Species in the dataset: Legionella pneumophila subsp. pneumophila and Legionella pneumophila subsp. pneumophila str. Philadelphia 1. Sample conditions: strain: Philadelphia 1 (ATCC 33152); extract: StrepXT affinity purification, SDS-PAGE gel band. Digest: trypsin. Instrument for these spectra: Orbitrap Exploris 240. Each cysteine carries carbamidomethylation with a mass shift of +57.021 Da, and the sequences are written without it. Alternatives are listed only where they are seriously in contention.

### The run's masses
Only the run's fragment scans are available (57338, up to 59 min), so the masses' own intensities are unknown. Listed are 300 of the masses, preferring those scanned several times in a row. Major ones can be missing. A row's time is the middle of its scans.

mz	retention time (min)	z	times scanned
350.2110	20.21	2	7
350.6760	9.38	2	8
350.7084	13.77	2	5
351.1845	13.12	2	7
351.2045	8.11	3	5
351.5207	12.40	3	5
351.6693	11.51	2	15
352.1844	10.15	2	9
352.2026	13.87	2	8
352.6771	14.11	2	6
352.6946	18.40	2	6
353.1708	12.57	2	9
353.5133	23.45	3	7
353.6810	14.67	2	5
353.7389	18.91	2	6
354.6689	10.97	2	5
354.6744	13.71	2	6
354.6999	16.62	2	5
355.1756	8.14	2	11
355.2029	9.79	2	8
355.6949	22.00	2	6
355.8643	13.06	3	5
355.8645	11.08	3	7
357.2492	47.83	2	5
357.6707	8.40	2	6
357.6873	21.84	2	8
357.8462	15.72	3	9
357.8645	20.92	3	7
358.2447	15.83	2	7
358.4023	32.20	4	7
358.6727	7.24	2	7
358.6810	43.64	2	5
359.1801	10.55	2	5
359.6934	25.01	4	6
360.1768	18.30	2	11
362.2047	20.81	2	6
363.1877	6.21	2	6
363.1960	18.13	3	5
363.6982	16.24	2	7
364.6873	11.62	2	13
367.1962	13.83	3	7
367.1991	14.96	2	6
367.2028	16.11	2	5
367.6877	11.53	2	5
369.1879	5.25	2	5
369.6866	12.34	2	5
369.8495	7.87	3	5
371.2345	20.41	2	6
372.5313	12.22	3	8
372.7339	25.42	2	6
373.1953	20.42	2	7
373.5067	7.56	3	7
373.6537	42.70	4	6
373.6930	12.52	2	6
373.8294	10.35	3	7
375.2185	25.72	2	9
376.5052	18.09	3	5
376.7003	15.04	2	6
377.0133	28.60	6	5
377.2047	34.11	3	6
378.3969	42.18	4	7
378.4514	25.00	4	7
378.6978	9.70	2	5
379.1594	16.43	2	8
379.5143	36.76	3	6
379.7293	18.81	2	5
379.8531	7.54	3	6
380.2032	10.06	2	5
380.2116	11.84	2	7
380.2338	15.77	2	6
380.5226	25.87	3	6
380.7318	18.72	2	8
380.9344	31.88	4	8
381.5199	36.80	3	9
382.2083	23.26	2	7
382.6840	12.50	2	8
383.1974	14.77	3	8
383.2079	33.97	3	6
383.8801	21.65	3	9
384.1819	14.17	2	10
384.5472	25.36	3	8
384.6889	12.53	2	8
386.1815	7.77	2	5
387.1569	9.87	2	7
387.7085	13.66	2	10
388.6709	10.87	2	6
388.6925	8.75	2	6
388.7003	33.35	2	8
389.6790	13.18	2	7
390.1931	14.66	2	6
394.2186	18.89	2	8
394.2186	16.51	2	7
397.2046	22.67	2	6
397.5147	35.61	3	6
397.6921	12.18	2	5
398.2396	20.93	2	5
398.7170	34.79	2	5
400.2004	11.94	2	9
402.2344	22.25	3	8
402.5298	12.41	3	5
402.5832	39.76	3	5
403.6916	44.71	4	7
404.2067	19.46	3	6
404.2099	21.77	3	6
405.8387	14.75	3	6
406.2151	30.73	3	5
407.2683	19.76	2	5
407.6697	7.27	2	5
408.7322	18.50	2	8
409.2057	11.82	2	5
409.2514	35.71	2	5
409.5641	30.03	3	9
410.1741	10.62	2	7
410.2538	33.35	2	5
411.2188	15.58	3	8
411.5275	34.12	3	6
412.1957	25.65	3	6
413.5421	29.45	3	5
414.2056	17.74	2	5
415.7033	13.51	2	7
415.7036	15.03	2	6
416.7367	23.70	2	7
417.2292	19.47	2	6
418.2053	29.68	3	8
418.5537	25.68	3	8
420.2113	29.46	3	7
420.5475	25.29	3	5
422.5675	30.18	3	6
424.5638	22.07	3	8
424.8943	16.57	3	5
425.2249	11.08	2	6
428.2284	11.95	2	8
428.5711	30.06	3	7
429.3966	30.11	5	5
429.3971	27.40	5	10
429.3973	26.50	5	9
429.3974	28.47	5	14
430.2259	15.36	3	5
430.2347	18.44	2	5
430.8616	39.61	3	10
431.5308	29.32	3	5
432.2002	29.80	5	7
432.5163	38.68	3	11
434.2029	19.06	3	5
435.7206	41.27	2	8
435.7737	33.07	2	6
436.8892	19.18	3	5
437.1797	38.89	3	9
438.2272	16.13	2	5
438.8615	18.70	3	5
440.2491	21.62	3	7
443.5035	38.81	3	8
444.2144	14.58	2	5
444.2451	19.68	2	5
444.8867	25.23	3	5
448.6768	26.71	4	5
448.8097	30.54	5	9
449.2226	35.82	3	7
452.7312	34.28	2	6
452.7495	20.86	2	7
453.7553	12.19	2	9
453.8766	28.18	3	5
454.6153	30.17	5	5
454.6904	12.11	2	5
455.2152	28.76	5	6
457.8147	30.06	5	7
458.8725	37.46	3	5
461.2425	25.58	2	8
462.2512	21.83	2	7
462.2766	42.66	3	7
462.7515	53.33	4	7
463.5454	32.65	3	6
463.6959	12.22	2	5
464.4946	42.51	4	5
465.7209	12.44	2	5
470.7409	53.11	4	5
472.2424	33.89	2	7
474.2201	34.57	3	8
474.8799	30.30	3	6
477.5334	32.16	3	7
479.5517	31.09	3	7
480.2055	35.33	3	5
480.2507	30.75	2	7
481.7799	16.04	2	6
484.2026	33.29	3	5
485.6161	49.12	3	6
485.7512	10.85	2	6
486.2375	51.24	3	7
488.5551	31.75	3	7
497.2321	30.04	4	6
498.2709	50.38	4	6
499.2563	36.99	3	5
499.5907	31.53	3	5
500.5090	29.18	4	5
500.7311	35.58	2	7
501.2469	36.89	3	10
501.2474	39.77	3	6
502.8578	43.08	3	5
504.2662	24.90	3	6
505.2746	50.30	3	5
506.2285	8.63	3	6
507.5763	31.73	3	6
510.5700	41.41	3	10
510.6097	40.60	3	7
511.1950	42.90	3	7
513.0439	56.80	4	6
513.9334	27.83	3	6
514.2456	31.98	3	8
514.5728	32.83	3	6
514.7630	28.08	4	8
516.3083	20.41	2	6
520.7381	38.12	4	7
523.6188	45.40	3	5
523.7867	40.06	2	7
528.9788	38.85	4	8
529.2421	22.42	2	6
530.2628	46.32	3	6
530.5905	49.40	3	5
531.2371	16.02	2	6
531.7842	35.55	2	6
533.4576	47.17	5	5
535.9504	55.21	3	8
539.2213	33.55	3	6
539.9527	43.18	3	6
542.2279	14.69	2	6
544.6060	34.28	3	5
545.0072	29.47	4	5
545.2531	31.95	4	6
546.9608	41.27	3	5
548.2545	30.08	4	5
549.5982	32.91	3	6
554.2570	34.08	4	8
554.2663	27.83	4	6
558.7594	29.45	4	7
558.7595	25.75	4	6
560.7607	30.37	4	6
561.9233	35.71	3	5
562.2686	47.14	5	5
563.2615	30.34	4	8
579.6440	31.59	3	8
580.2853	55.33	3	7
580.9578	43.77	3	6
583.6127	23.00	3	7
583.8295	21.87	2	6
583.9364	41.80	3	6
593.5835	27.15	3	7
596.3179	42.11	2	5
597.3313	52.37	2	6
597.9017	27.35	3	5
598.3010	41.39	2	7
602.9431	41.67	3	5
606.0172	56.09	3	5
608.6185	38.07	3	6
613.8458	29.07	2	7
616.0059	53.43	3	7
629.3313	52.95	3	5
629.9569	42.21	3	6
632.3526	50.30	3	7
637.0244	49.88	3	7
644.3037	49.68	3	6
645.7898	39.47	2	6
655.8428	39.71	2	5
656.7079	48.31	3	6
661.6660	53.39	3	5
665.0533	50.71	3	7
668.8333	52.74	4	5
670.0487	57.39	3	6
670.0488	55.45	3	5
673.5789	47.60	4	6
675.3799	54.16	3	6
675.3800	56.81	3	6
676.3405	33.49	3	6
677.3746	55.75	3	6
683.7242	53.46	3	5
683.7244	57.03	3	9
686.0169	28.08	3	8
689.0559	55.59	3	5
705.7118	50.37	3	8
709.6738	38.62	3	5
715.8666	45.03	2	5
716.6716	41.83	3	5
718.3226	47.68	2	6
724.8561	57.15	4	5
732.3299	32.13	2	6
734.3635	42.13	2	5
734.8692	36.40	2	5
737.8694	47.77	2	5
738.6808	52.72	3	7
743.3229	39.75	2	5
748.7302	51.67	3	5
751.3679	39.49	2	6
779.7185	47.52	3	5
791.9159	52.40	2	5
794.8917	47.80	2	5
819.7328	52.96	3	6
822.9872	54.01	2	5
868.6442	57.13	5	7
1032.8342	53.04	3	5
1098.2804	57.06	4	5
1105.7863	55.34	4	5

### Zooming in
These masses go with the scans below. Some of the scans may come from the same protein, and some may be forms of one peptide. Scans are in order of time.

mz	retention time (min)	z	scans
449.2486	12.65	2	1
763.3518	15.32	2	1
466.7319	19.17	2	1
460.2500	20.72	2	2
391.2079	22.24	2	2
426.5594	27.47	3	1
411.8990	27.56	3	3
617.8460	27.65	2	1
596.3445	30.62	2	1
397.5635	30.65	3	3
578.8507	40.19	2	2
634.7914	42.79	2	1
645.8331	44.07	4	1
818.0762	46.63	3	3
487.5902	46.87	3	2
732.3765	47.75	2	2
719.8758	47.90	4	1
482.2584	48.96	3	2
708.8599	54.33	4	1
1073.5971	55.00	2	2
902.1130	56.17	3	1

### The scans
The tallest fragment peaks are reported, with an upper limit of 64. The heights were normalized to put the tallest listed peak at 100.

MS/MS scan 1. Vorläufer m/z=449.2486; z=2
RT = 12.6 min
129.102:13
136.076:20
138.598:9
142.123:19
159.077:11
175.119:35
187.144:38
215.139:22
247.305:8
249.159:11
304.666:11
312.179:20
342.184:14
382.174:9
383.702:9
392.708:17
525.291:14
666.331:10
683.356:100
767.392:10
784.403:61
Assignments:
175.119 → y1 +R
312.179 → y2 +H
525.291 → y4 +NV
683.356 → y6 +GT
342.184 → y6^2
784.403 → y7 +T
392.708 → y7^2
215.139 → b2 +LT
304.666 → y5-H2O^2
666.331 → y6-NH3
383.702 → y7-H2O^2
187.144 → a2
159.077 → internal TG
Candidates, best first:
#1 LTGTNVHR | 85%
#2 other | 15%

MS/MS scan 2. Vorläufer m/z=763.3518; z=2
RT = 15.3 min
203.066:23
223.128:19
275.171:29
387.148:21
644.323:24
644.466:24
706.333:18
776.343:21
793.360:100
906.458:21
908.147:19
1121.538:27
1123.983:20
Assignments:
275.171 → y2 +QK
706.333 → y6
793.360 → y7 +S
906.458 → y8 +I
1121.538 → y10 +TN
203.066 → b2 +SD
776.343 → y7-NH3
387.148 → b4-H2O
Candidates, best first:
#1 SDTTTNISSSQEQK | 90%

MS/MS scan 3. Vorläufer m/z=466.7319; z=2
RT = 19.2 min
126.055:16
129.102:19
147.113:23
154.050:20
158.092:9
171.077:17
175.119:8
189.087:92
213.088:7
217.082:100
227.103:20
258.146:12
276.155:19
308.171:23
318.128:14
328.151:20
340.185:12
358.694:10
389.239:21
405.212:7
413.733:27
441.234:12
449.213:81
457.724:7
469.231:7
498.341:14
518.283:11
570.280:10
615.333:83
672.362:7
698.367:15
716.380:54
Assignments:
147.113 → y1 +K
276.155 → y2 +E
389.239 → y3 +I
518.283 → y4 +E
615.333 → y5 +P
308.171 → y5^2
716.380 → y6 +T
358.694 → y6^2
217.082 → b2 +SE
318.128 → b3 +T
129.102 → y1-H2O
258.146 → y2-H2O
698.367 → y6-H2O
189.087 → a2
457.724 → prec-H2O^2
227.103 → internal PE
328.151 → internal ETP
340.185 → internal PEI
441.234 → internal TPEI
469.231 → internal PEIE
Candidates, best first:
#1 SETPEIEK | 99%

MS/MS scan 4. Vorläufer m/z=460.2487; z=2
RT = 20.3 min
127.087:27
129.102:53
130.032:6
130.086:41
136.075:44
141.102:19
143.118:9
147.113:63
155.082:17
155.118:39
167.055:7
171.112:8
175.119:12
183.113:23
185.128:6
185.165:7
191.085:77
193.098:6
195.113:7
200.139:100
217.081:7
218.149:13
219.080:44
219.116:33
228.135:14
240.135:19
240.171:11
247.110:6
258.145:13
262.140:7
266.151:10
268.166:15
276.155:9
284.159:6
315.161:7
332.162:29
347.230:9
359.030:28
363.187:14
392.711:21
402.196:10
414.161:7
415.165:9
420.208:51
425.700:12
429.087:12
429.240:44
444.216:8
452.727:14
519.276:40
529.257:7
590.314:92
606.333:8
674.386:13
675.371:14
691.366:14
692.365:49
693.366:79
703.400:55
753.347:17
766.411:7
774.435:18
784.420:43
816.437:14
Assignments:
147.113 → y1 +K
347.230 → y3 +SI
691.366 → y6 +SEQ
228.135 → b2 +NI
315.161 → b3 +S
444.216 → b4 +E
129.102 → y1-H2O
130.086 → y1-NH3
200.139 → a2
692.365 → y6 iso1
Candidates, best first:
#1 NISEQSIK as its M+1 isotope | 55%
#2 other | 45%

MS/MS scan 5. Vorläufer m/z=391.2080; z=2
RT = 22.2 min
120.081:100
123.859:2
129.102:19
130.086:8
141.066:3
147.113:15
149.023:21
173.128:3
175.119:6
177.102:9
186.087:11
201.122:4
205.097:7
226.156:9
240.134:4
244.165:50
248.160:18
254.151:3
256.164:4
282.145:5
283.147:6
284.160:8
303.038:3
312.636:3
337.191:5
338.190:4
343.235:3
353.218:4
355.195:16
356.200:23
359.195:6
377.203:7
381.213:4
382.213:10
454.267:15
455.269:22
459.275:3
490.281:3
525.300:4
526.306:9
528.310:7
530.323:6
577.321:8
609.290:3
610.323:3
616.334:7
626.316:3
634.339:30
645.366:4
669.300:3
Assignments:
147.113 → y1 +K
248.160 → y2 +T
377.203 → y3 +E
490.281 → y4 +I
577.321 → y5 +S
634.339 → y6 +G
205.097 → b2 +FG
129.102 → y1-H2O
130.086 → y1-NH3
359.195 → y3-H2O
616.334 → y6-H2O
177.102 → a2
173.128 → internal SI-CO
201.122 → internal SI
120.081 → imm F
Candidates, best first:
#1 FGSIETK | 99%

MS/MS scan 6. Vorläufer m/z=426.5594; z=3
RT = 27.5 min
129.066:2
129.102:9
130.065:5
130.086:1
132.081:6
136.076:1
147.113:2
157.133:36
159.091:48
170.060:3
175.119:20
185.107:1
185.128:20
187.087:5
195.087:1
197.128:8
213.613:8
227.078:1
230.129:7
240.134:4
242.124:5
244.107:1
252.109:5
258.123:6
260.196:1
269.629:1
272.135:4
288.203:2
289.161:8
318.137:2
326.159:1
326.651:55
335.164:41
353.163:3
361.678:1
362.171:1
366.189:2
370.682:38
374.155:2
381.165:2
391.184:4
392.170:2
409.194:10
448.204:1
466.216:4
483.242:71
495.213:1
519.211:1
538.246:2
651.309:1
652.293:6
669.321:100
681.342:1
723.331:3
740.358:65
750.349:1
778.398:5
Assignments:
147.113 → y1 +K
260.196 → y2 +L
681.342 → y5 +YEE
778.398 → y6 +P
129.102 → y1-H2O
130.086 → y1-NH3
483.242 → b4-NH3
242.124 → b4-NH3^2
136.076 → imm Y
Candidates, best first:
#1 EIEKPYEELK | 90%

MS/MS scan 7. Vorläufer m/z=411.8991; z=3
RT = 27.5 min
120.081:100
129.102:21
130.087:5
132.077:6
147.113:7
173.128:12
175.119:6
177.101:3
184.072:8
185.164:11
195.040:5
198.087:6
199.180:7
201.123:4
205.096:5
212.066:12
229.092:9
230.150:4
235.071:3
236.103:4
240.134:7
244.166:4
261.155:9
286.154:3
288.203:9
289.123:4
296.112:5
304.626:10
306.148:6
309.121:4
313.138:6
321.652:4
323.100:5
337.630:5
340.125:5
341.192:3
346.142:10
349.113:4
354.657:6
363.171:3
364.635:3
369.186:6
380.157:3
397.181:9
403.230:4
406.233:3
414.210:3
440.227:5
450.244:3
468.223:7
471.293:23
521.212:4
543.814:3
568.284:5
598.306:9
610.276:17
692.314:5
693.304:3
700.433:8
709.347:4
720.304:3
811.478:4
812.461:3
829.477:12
Relative to scan 5, this peptide measures about 452.27 Da heavier. Shared peaks include that scan's b2 and y1. Moved by the same mass: scan 5's y2 to 700.433 (y6 here), y3 to 829.477 (y7 here).
Assignments:
147.113 → y1 +K
261.155 → y2 +N
471.293 → y4 +PL
700.433 → y6 +TK
829.477 → y7 +E
543.814 → y10^2 +GSI
205.096 → b2 +FG
129.102 → y1-H2O
130.087 → y1-NH3
406.233 → y7-H2O^2
177.101 → a2
120.081 → imm F
Candidates, best first:
#1 FGSIETKPLNK | 99%

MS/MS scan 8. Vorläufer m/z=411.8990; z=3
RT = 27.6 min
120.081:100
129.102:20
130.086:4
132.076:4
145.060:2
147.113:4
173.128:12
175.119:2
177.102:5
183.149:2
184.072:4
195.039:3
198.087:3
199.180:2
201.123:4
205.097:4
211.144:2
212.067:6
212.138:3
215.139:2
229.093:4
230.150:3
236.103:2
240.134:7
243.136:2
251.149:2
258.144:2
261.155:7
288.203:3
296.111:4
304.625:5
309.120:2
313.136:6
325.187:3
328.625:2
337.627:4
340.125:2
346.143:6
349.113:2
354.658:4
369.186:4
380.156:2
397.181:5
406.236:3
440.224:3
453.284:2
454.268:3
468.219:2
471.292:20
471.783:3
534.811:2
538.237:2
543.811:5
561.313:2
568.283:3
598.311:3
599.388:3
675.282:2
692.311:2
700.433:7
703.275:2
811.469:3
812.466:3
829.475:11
The same precursor as scan 7 and at about the same time. The peaks in common include scan 7's b2, y1, y2, y4, y6, y7 and y10^2.
Assignments:
147.113 → y1 +K
261.155 → y2 +N
471.292 → y4 +PL
599.388 → y5 +K
700.433 → y6 +T
829.475 → y7 +E
471.783 → y8^2 +I
543.811 → y10^2 +GS
205.097 → b2 +FG
129.102 → y1-H2O
130.086 → y1-NH3
453.284 → y4-H2O
454.268 → y4-NH3
811.469 → y7-H2O
406.236 → y7-H2O^2
177.102 → a2
145.060 → internal GS
173.128 → internal SI-CO
183.149 → internal PL-CO
201.123 → internal SI
211.144 → internal PL
212.138 → internal TK-H2O
230.150 → internal TK
240.134 → internal GSI-H2O
258.144 → internal GSI
325.187 → internal PLN
120.081 → imm F
Candidates, best first:
#1 FGSIETKPLNK | 99%

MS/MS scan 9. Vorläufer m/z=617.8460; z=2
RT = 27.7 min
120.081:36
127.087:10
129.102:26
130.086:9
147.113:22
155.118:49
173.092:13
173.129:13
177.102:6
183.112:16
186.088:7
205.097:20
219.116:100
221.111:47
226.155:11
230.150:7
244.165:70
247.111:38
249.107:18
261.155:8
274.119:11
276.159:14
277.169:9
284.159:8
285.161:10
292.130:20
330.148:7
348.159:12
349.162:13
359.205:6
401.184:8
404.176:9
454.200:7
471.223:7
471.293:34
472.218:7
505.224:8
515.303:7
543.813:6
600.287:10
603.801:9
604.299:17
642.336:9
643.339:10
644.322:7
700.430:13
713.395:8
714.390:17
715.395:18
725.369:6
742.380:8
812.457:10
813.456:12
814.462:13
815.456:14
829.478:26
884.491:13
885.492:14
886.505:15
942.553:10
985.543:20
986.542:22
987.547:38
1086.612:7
Assignments:
147.113 → y1 +K
261.155 → y2 +N
471.293 → y4 +PL
700.430 → y6 +TK
829.478 → y7 +E
942.553 → y8 +I
515.303 → y9^2 +S
1086.612 → y10 +G
543.813 → y10^2
205.097 → b2 +FG
292.130 → b3 +S
129.102 → y1-H2O
130.086 → y1-NH3
812.457 → y7-NH3
274.119 → b3-H2O
177.102 → a2
120.081 → imm F
813.456 → y7-NH3 iso1
814.462 → y7-NH3 iso2
Candidates, best first:
#1 FGSIETKPLNK as its M+1 isotope | 99%

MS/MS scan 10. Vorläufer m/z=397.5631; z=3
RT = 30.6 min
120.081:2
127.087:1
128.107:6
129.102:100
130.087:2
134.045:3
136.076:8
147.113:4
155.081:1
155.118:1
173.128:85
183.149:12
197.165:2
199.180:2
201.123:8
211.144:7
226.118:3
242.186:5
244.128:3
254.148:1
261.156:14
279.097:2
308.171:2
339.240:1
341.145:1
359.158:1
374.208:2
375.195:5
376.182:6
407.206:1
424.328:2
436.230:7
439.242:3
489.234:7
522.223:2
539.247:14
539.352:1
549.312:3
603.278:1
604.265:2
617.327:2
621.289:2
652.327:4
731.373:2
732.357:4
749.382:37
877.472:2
Assignments:
147.113 → y1 +K
261.156 → y2 +N
376.182 → y3 +D
539.247 → y4 +Y
652.327 → y5 +I
749.382 → y6 +P
375.195 → y6^2
877.472 → y7 +K
439.242 → y7^2
201.123 → b2 +SI
539.352 → b5 +IKP
129.102 → y1-H2O
130.087 → y1-NH3
244.128 → y2-NH3
359.158 → y3-NH3
522.223 → y4-NH3
731.373 → y6-H2O
732.357 → y6-NH3
173.128 → a2
183.149 → internal PI-CO
211.144 → internal PI
242.186 → internal IK
279.097 → internal YD
339.240 → internal IKP
374.208 → internal PIY
489.234 → internal PIYD
603.278 → internal PIYDN
136.076 → imm Y
Candidates, best first:
#1 SIIKPIYDNK | 99%

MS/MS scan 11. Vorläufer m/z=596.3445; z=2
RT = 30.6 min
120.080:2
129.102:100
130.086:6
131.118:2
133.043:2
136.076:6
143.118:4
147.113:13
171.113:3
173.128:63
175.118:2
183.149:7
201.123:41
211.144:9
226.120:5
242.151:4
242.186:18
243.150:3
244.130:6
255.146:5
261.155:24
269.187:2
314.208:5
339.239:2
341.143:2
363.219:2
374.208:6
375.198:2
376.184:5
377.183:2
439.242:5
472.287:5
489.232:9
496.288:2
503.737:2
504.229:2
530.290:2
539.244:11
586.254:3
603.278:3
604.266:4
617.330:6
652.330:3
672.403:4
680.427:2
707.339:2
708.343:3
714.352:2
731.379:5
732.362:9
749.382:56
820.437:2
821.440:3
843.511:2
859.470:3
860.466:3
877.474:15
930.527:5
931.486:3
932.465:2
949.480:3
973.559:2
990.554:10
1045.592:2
Assignments:
147.113 → y1 +K
261.155 → y2 +N
376.184 → y3 +D
539.244 → y4 +Y
652.330 → y5 +I
749.382 → y6 +P
375.198 → y6^2
877.474 → y7 +K
439.242 → y7^2
990.554 → y8 +I
201.123 → b2 +SI
314.208 → b3 +I
930.527 → b8
129.102 → y1-H2O
130.086 → y1-NH3
244.130 → y2-NH3
731.379 → y6-H2O
732.362 → y6-NH3
859.470 → y7-H2O
173.128 → a2
183.149 → internal PI-CO
211.144 → internal PI
242.186 → internal IK
339.239 → internal IKP
374.208 → internal PIY
489.232 → internal PIYD
603.278 → internal PIYDN
136.076 → imm Y
860.466 → y7-H2O iso1
Candidates, best first:
#1 SIIKPIYDNK as its M+1 isotope | 99%

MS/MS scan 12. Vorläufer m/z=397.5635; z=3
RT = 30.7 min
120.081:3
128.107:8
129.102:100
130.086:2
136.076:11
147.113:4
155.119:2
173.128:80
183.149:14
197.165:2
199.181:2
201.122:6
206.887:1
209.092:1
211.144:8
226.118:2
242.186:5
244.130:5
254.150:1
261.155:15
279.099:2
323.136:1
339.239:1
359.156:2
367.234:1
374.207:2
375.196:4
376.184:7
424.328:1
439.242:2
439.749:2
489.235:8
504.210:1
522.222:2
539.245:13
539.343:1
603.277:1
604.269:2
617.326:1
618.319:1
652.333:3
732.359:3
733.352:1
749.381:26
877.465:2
Same precursor as scan 10 and at about the same time. The peaks in common include that scan's y2, y3, y4, y5, y6, y6^2, y7 and y7^2.
Assignments:
147.113 → y1 +K
261.155 → y2 +N
376.184 → y3 +D
539.245 → y4 +Y
652.333 → y5 +I
749.381 → y6 +P
375.196 → y6^2
877.465 → y7 +K
439.242 → y7^2
201.122 → b2 +SI
129.102 → y1-H2O
130.086 → y1-NH3
244.130 → y2-NH3
359.156 → y3-NH3
522.222 → y4-NH3
732.359 → y6-NH3
173.128 → a2
183.149 → internal PI-CO
211.144 → internal PI
242.186 → internal IK
279.099 → internal YD
339.239 → internal IKP
374.207 → internal PIY
489.235 → internal PIYD
603.277 → internal PIYDN
136.076 → imm Y
439.749 → y7^2 iso1
Candidates, best first:
#1 SIIKPIYDNK | 99%

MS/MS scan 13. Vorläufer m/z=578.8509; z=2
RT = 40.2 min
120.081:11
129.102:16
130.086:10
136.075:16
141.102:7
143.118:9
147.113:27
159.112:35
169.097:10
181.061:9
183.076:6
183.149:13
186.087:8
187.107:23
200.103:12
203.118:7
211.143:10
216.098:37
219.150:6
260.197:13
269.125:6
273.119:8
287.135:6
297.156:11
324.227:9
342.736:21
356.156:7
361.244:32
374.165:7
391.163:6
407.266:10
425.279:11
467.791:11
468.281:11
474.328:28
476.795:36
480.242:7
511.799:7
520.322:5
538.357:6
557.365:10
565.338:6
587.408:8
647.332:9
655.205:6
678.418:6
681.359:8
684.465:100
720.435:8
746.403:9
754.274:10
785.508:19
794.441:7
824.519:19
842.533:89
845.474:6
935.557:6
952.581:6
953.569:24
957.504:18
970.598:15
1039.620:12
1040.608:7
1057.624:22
Assignments:
147.113 → y1 +K
260.197 → y2 +L
361.244 → y3 +T
474.328 → y4 +L
587.408 → y5 +I
684.465 → y6 +P
342.736 → y6^2
785.508 → y7 +T
842.533 → y8 +G
970.598 → y9 +Q
1057.624 → y10 +S
187.107 → b2 +VS
129.102 → y1-H2O
130.086 → y1-NH3
824.519 → y8-H2O
952.581 → y9-H2O
953.569 → y9-NH3
476.795 → y9-H2O^2
1039.620 → y10-H2O
169.097 → b2-H2O
297.156 → b3-H2O
159.112 → a2
183.149 → internal PI-CO
186.087 → internal QG
211.143 → internal PI
216.098 → internal SQ
269.125 → internal QGT-H2O
273.119 → internal SQG
287.135 → internal QGT
324.227 → internal PIL
374.165 → internal SQGT
425.279 → internal TPIL
538.357 → internal PILTL
Candidates, best first:
#1 VSQGTPILTLK | 99%

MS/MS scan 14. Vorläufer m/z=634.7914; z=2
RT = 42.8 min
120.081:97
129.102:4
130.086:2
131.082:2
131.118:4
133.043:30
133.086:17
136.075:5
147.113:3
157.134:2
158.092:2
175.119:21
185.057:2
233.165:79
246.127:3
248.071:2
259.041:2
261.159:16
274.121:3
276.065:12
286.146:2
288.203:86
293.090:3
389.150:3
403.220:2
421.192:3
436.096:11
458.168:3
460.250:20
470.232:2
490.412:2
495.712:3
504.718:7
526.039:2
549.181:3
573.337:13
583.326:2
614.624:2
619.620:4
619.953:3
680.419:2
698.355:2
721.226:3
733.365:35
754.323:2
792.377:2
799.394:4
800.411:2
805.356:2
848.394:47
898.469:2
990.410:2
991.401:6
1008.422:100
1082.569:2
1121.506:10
Assignments:
175.119 → y1 +R
288.203 → y2 +I
460.250 → y4 +GD
573.337 → y5 +L
733.365 → y6 +C
848.394 → y7 +D
1008.422 → y8 +C
504.718 → y8^2
1121.506 → y9 +L
261.159 → b2 +FL
421.192 → b3 +C
158.092 → y1-NH3
990.410 → y8-H2O
991.401 → y8-NH3
495.712 → y8-H2O^2
233.165 → a2
246.127 → internal LC-CO
248.071 → internal CD-CO
274.121 → internal LC
276.065 → internal CD
389.150 → internal LCD
436.096 → internal CDC
549.181 → internal LCDC
120.081 → imm F
133.043 → imm C(cam)
Candidates, best first:
#1 FLCDCLGDIR | 99%

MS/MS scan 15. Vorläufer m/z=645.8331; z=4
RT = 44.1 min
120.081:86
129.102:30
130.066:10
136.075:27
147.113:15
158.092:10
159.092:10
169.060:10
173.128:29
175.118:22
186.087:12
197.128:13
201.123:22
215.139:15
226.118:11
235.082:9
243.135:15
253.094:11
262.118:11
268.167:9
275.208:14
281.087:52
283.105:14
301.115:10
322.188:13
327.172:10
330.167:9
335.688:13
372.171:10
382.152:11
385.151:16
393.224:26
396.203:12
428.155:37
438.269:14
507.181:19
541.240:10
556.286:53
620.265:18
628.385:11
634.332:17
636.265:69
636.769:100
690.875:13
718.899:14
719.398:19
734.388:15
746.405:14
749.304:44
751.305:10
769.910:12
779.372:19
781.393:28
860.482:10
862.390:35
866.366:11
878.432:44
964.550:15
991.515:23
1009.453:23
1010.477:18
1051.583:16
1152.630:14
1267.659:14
Assignments:
147.113 → y1 +K
275.208 → y2 +K
438.269 → y3 +Y
964.550 → y8
1051.583 → y9 +S
1152.630 → y10 +T
1267.659 → y11 +D
634.332 → y11^2
690.875 → y12^2 +L
734.388 → y13^2 +S
769.910 → y14^2 +A
322.188 → b3 +ALH
393.224 → b4 +A
556.286 → b5 +Y
327.172 → b6^2 +P
781.393 → b7 +Q
129.102 → y1-H2O
283.105 → internal GEN-H2O
301.115 → internal GEN
330.167 → internal LDT
120.081 → imm F
136.075 → imm Y
Candidates, best first:
#1 ALHAYPQFNASLDTSGENLIYKK | 99%

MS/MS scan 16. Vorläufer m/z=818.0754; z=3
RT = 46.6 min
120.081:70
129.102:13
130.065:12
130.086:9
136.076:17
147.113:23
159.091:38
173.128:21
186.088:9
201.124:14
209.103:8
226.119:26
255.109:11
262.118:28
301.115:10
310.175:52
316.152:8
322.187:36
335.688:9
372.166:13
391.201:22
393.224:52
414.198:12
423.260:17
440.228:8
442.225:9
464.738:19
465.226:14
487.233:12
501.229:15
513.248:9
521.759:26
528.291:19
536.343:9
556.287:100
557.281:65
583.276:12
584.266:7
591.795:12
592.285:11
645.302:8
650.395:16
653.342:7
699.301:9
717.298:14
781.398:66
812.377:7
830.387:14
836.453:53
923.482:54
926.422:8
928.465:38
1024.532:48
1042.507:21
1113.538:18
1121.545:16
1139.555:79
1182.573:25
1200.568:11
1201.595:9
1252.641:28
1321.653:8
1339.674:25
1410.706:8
Relative to scan 15, the neutral mass is about 128.10 Da lighter. The peaks in common include scan 15's b3, b4, b5, b7 and y1. Moved by the same mass: scan 15's y3 to 310.175 (y2 here), y8 to 836.453 (y7 here), y9 to 923.482 (y8 here), y10 to 1024.532 (y9 here), y11 to 1139.555 (y10 here).
Assignments:
147.113 → y1 +K
310.175 → y2 +Y
423.260 → y3 +I
536.343 → y4 +L
836.453 → y7 +GEN
923.482 → y8 +S
1024.532 → y9 +T
1139.555 → y10 +D
1252.641 → y11 +L
1339.674 → y12 +S
1410.706 → y13 +A
322.187 → b3 +ALH
393.224 → b4 +A
556.287 → b5 +Y
653.342 → b6 +P
781.398 → b7 +Q
391.201 → b7^2
928.465 → b8 +F
464.738 → b8^2
1042.507 → b9 +N
521.759 → b9^2
1113.538 → b10 +A
557.281 → b10^2
1200.568 → b11 +S
129.102 → y1-H2O
130.086 → y1-NH3
1121.545 → y10-H2O
1321.653 → y12-H2O
513.248 → b9-NH3^2
1182.573 → b11-H2O
591.795 → b11-H2O^2
592.285 → b11-NH3^2
528.291 → a5
173.128 → internal SL-CO
186.088 → internal NA
201.124 → internal SL
209.103 → internal HA
226.119 → internal PQ
262.118 → internal FN
301.115 → internal GEN
316.152 → internal SLD
372.166 → internal HAY
414.198 → internal GENL
487.233 → internal PQFN
645.302 → internal PQFNAS
120.081 → imm F
136.076 → imm Y
Candidates, best first:
#1 ALHAYPQFNASLDTSGENLIYK | 99%

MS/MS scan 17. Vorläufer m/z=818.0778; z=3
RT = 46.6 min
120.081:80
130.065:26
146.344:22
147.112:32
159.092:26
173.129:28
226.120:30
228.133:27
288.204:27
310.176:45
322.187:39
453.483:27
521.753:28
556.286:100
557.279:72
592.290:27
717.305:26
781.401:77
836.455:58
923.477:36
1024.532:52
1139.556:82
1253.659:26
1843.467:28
The same precursor as scan 16 and at about the same time. Recurring here: scan 16's b9^2, b10^2, y1, y2, y7, y8, y9 and y10.
Assignments:
147.112 → y1 +K
310.176 → y2 +Y
836.455 → y7
923.477 → y8 +S
1024.532 → y9 +T
1139.556 → y10 +D
322.187 → b3 +ALH
556.286 → b5 +AY
781.401 → b7 +PQ
521.753 → b9^2 +FN
557.279 → b10^2 +A
592.290 → b11-NH3^2
226.120 → internal PQ
228.133 → internal NL
120.081 → imm F
Candidates, best first:
#1 ALHAYPQFNASLDTSGENLIYK | 99%

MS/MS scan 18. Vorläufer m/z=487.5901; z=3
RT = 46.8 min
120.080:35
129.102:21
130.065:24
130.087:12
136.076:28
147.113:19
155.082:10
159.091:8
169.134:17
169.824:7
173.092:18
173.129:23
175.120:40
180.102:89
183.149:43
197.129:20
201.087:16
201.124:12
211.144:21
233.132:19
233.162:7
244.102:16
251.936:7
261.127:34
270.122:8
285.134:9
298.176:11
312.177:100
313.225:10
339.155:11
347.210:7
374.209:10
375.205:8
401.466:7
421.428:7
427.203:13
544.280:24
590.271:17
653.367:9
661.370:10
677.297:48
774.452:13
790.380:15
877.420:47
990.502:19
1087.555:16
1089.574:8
Assignments:
175.120 → y1 +R
312.177 → y2 +H
427.203 → y3 +D
590.271 → y4 +Y
677.297 → y5 +S
339.155 → y5^2
790.380 → y6 +L
877.420 → y7 +S
990.502 → y8 +I
1087.555 → y9 +P
544.280 → y9^2
261.127 → b2 +LM[Oxidation]
374.209 → b3 +L
197.129 → b2-CH4SO
653.367 → b6-H2O
233.132 → a2
173.129 → internal IS-CO
183.149 → internal LP-CO
201.124 → internal IS
211.144 → internal LP
298.176 → internal PIS
136.076 → imm Y
Candidates, best first:
#1 LM[Oxidation]LPISLSYDHR | 99%

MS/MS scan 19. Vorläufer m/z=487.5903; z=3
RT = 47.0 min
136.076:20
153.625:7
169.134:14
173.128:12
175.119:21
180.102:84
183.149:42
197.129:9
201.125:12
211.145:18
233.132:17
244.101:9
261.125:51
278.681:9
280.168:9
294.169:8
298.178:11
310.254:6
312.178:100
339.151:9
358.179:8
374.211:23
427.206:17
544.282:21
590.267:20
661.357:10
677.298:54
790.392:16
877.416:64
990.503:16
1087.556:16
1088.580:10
The same precursor as scan 18 and at about the same time. Recurring here: that scan's y4, y5, y5^2, y6, y7, y8, y9 and y9^2.
Assignments:
175.119 → y1 +R
312.178 → y2 +H
427.206 → y3 +D
590.267 → y4 +Y
677.298 → y5 +S
339.151 → y5^2
790.392 → y6 +L
877.416 → y7 +S
990.503 → y8 +I
1087.556 → y9 +P
544.282 → y9^2
261.125 → b2 +LM[Oxidation]
374.211 → b3 +L
294.169 → y2-H2O
197.129 → b2-CH4SO
233.132 → a2
173.128 → internal IS-CO
183.149 → internal LP-CO
201.125 → internal IS
211.145 → internal LP
280.168 → internal PIS-H2O
298.178 → internal PIS
358.179 → internal M[Oxidation]LP
661.357 → internal PISLSY
136.076 → imm Y
Candidates, best first:
#1 LM[Oxidation]LPISLSYDHR | 99%

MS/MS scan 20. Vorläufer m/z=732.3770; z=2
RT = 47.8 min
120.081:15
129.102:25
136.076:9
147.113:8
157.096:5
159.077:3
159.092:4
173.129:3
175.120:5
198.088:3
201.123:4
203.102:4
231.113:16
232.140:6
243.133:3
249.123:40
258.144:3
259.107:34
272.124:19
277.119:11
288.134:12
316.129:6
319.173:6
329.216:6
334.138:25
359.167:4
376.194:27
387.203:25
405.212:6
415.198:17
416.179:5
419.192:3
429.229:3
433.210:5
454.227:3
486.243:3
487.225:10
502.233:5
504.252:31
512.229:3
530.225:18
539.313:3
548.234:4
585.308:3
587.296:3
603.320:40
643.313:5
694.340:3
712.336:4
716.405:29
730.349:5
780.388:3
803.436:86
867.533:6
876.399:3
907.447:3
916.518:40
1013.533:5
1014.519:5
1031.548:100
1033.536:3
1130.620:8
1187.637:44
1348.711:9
Assignments:
175.120 → y1 +R
232.140 → y2 +G
319.173 → y3 +S
376.194 → y4 +G
504.252 → y5 +Q
603.320 → y6 +V
716.405 → y7 +L
803.436 → y8 +S
916.518 → y9 +L
1031.548 → y10 +D
1130.620 → y11 +V
1187.637 → y12 +G
277.119 → b2 +EF
334.138 → b3 +G
433.210 → b4 +V
548.234 → b5 +D
359.167 → y4-NH3
486.243 → y5-H2O
487.225 → y5-NH3
585.308 → y6-H2O
1013.533 → y10-H2O
1014.519 → y10-NH3
259.107 → b2-H2O
316.129 → b3-H2O
415.198 → b4-H2O
530.225 → b5-H2O
643.313 → b6-H2O
730.349 → b7-H2O
249.123 → a2
405.212 → a4
129.102 → internal GV-CO
157.096 → internal GV
173.129 → internal LS-CO
201.123 → internal LS
272.124 → internal GVD
419.192 → internal FGVD
120.081 → imm F
Candidates, best first:
#1 EFGVDLSLVQGSGR | 99%

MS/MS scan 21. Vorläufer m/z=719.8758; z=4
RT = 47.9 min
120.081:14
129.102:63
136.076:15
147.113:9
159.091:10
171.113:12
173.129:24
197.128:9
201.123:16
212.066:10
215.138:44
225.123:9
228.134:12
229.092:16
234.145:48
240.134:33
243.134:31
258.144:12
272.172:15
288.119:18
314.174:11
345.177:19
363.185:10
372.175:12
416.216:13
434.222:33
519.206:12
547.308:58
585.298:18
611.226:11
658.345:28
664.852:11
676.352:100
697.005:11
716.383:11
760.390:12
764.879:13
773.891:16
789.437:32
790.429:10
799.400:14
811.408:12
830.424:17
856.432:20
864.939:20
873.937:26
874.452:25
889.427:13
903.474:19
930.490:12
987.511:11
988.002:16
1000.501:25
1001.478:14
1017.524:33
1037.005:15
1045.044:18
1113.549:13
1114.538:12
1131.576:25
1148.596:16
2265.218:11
Assignments:
147.113 → y1 +K
234.145 → y2 +S
363.185 → y3 +E
434.222 → y4 +A
547.308 → y5 +I
676.352 → y6 +E
789.437 → y7 +L
903.474 → y8 +N
1017.524 → y9 +N
243.134 → b2 +EI
372.175 → b3 +E
760.390 → b6 +KPY
889.427 → b7 +E
1131.576 → b9 +EL
773.891 → b13^2
830.424 → b14^2 +I
873.937 → b15^2 +S
930.490 → b16^2 +I
987.511 → b17^2 +N
129.102 → y1-H2O
345.177 → y3-H2O
416.216 → y4-H2O
658.345 → y6-H2O
1000.501 → y9-NH3
225.123 → b2-H2O
1113.549 → b9-H2O
1114.538 → b9-NH3
664.852 → b11-H2O^2
764.879 → b13-H2O^2
864.939 → b15-H2O^2
215.138 → a2
173.129 → internal IS-CO
201.123 → internal IS
228.134 → internal IN
229.092 → internal NN
240.134 → internal EK-H2O
258.144 → internal EK
288.119 → internal SEA
314.174 → internal EAI
519.206 → internal PYEE
136.076 → imm Y
Candidates, best first:
#1 EIEKPYEELKSEAISINNLEIAESK | 99%

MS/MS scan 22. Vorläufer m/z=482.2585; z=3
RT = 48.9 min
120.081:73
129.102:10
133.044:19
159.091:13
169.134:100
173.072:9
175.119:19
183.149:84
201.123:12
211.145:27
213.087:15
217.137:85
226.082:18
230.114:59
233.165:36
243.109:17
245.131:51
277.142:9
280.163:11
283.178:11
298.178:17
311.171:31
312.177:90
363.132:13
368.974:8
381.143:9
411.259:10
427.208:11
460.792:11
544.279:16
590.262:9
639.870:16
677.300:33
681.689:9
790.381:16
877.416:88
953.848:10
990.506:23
Relative to scan 18, this peptide measures about 15.99 Da lighter. Recurring here: that scan's y2, y3, y4, y5, y6, y7, y8 and y9^2. Shifted by that mass: that scan's b2 to 245.131.
Assignments:
175.119 → y1 +R
312.177 → y2 +H
427.208 → y3 +D
590.262 → y4 +Y
677.300 → y5 +S
790.381 → y6 +L
877.416 → y7 +S
990.506 → y8 +I
544.279 → y9^2 +P
245.131 → b2 +LM
217.137 → a2
183.149 → internal LP-CO
201.123 → internal IS
211.145 → internal LP
298.178 → internal PIS
411.259 → internal LPIS
Candidates, best first:
#1 LMLPISLSYDHR | 99%

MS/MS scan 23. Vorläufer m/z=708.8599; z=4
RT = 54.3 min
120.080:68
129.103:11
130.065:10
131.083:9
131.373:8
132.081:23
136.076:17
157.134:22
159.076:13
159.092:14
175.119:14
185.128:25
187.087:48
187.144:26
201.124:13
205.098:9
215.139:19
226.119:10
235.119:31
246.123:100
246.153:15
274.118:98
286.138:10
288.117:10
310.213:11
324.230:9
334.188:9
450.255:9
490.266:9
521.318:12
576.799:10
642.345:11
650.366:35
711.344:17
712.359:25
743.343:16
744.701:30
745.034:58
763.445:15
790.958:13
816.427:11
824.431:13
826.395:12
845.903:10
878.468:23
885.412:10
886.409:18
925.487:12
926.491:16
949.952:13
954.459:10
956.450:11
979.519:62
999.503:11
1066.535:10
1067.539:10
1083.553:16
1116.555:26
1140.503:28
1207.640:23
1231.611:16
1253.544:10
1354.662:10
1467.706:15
Assignments:
521.318 → y4
650.366 → y5 +E
763.445 → y6 +L
878.468 → y7 +D
979.519 → y8 +T
490.266 → y8^2
1207.640 → y10 +DI
949.952 → y16^2
999.503 → y17^2 +V
712.359 → y18^3 +H
1116.555 → y19^2 +P
744.701 → y19^3
274.118 → b2 +SW
129.103 → y1-H2O
826.395 → y14-H2O^2
246.123 → a2
187.144 → internal IT-CO
201.124 → internal VT
215.139 → internal IT
235.119 → internal PH
334.188 → internal PHV
120.080 → imm F
159.092 → imm W
745.034 → y19^3 iso1
Candidates, best first:
#1 SWITIPHVTQFDEADITDLEAFRK | 90%

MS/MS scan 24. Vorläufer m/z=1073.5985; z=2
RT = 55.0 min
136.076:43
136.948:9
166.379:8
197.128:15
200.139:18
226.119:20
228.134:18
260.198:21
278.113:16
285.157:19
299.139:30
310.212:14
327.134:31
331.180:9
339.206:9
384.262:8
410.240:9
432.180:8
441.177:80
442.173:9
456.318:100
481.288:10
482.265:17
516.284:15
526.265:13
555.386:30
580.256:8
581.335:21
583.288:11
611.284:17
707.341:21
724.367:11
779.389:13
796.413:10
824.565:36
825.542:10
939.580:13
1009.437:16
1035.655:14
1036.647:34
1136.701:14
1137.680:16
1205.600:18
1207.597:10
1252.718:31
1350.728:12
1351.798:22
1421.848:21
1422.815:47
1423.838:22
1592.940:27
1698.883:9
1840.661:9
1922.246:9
Assignments:
260.198 → y2 +IK
456.318 → y4 +PV
555.386 → y5 +V
824.565 → y8 +GLV
939.580 → y9 +N[Deamidated]
1036.647 → y10 +P
1137.680 → y11 +T
1252.718 → y12 +D
1351.798 → y13 +V
1422.815 → y14 +A
1592.940 → y16 +GI
327.134 → b2 +YY
441.177 → b3 +N
611.284 → b5 +IG
724.367 → b6 +I
1207.597 → b11
707.341 → b6-NH3
299.139 → a2
583.288 → a5
197.128 → internal VP
200.139 → internal NI-CO
228.134 → internal NI
278.113 → internal YN
285.157 → internal NIG
310.212 → internal PVI
136.076 → imm Y
Candidates, best first:
#1 YYNIGIAVDTPN[Deamidated]GLVVPVIK | 85%
#2 other | 15%

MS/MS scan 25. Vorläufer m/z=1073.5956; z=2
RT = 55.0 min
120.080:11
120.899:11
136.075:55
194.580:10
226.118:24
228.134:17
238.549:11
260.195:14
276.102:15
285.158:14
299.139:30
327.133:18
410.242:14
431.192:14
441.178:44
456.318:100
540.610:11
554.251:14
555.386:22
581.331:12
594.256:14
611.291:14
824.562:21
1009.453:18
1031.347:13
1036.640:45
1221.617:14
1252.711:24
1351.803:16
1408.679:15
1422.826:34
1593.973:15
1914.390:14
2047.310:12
Same precursor as scan 24 and at about the same time. Recurring here: scan 24's y2, y4, y5, y8, y10, y12, y13 and y14.
Assignments:
260.195 → y2 +IK
456.318 → y4 +PV
555.386 → y5 +V
824.562 → y8 +GLV
1036.640 → y10 +PN[Deamidated]
1252.711 → y12 +DT
1351.803 → y13 +V
1422.826 → y14 +A
327.133 → b2 +YY
441.178 → b3 +N
554.251 → b4 +I
611.291 → b5 +G
594.256 → b5-NH3
299.139 → a2
228.134 → internal NI
285.158 → internal NIG
581.331 → internal PN[Deamidated]GLVV
136.075 → imm Y
Candidates, best first:
#1 YYNIGIAVDTPN[Deamidated]GLVVPVIK | 98%

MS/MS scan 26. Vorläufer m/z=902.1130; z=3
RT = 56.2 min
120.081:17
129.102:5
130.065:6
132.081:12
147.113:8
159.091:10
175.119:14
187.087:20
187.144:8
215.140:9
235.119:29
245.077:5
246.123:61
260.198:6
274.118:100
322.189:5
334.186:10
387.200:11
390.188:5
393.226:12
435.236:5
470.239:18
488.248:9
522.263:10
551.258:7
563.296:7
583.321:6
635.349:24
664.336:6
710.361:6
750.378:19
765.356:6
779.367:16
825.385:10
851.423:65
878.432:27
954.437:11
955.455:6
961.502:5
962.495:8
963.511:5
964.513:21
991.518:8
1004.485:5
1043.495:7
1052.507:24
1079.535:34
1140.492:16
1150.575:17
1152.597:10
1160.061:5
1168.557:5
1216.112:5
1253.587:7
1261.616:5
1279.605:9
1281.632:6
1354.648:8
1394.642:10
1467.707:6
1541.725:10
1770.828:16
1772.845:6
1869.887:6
Relative to scan 23, the neutral mass is about 128.09 Da lighter. Recurring here: scan 23's b2. Shifted by that mass: scan 23's y4 to 393.226 (y3 here), y5 to 522.263 (y4 here), y6 to 635.349 (y5 here), y7 to 750.378 (y6 here), y8 to 851.423 (y7 here).
Assignments:
175.119 → y1 +R
322.189 → y2 +F
393.226 → y3 +A
522.263 → y4 +E
635.349 → y5 +L
750.378 → y6 +D
851.423 → y7 +T
964.513 → y8 +I
1079.535 → y9 +D
1150.575 → y10 +A
1279.605 → y11 +E
1394.642 → y12 +D
1541.725 → y13 +F
1770.828 → y15 +TQ
1869.887 → y16 +V
1052.507 → y18^2 +PH
1216.112 → y21^2 +ITI
274.118 → b2 +SW
387.200 → b3 +I
488.248 → b4 +T
1261.616 → y11-H2O
1043.495 → y18-H2O^2
470.239 → b4-H2O
583.321 → b5-H2O
246.123 → a2
187.144 → internal IT-CO
215.140 → internal IT
235.119 → internal PH
245.077 → internal DE
334.186 → internal PHV
435.236 → internal PHVT
563.296 → internal PHVTQ
710.361 → internal PHVTQF
120.081 → imm F
159.091 → imm W
Candidates, best first:
#1 SWITIPHVTQFDEADITDLEAFR | 99%

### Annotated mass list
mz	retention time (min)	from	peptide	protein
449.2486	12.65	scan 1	LTGTNVHR	aceF
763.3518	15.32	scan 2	SDTTTNISSSQEQK	aceF
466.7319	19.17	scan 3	SETPEIEK	aceF
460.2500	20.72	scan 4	NISEQSIK as its M+1 isotope (uncertain)	aceF, if the peptide is right
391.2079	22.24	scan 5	FGSIETK	aceF
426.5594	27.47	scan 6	EIEKPYEELK	aceF
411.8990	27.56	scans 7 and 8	FGSIETKPLNK	aceF
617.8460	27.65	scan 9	FGSIETKPLNK as its M+1 isotope	aceF
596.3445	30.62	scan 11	SIIKPIYDNK as its M+1 isotope	aceF
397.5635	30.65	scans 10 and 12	SIIKPIYDNK	aceF
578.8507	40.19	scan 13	VSQGTPILTLK	aceF
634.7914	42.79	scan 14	FLCDCLGDIR	aceF
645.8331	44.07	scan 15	ALHAYPQFNASLDTSGENLIYKK	aceF
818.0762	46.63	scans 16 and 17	ALHAYPQFNASLDTSGENLIYK	aceF
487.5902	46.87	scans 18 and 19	LM[Oxidation]LPISLSYDHR	aceF
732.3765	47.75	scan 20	EFGVDLSLVQGSGR	aceF
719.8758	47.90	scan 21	EIEKPYEELKSEAISINNLEIAESK	aceF
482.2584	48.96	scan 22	LMLPISLSYDHR	aceF
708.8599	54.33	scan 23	SWITIPHVTQFDEADITDLEAFRK	aceF
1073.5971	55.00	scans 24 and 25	YYNIGIAVDTPN[Deamidated]GLVVPVIK	aceF
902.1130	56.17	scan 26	SWITIPHVTQFDEADITDLEAFR	aceF

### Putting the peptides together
- Scans 1, 2, 3, 5, 6, 7, 8, 9, 10, 11, 12, 13, 14, 15, 16, 17, 18, 19, 20, 21, 22, 23, 24, 25 and 26: 17 peptides of Acetyltransferase component of pyruvate dehydrogenase complex (aceF, Q5ZVD7). These scans cover residues 85-98, 192-202, 207-214, 227-251, 267-280, 319-329, 333-364, 390-432, 498-507, 513-524 and 537-546 of its 550 residues. Scan 4 may belong here too.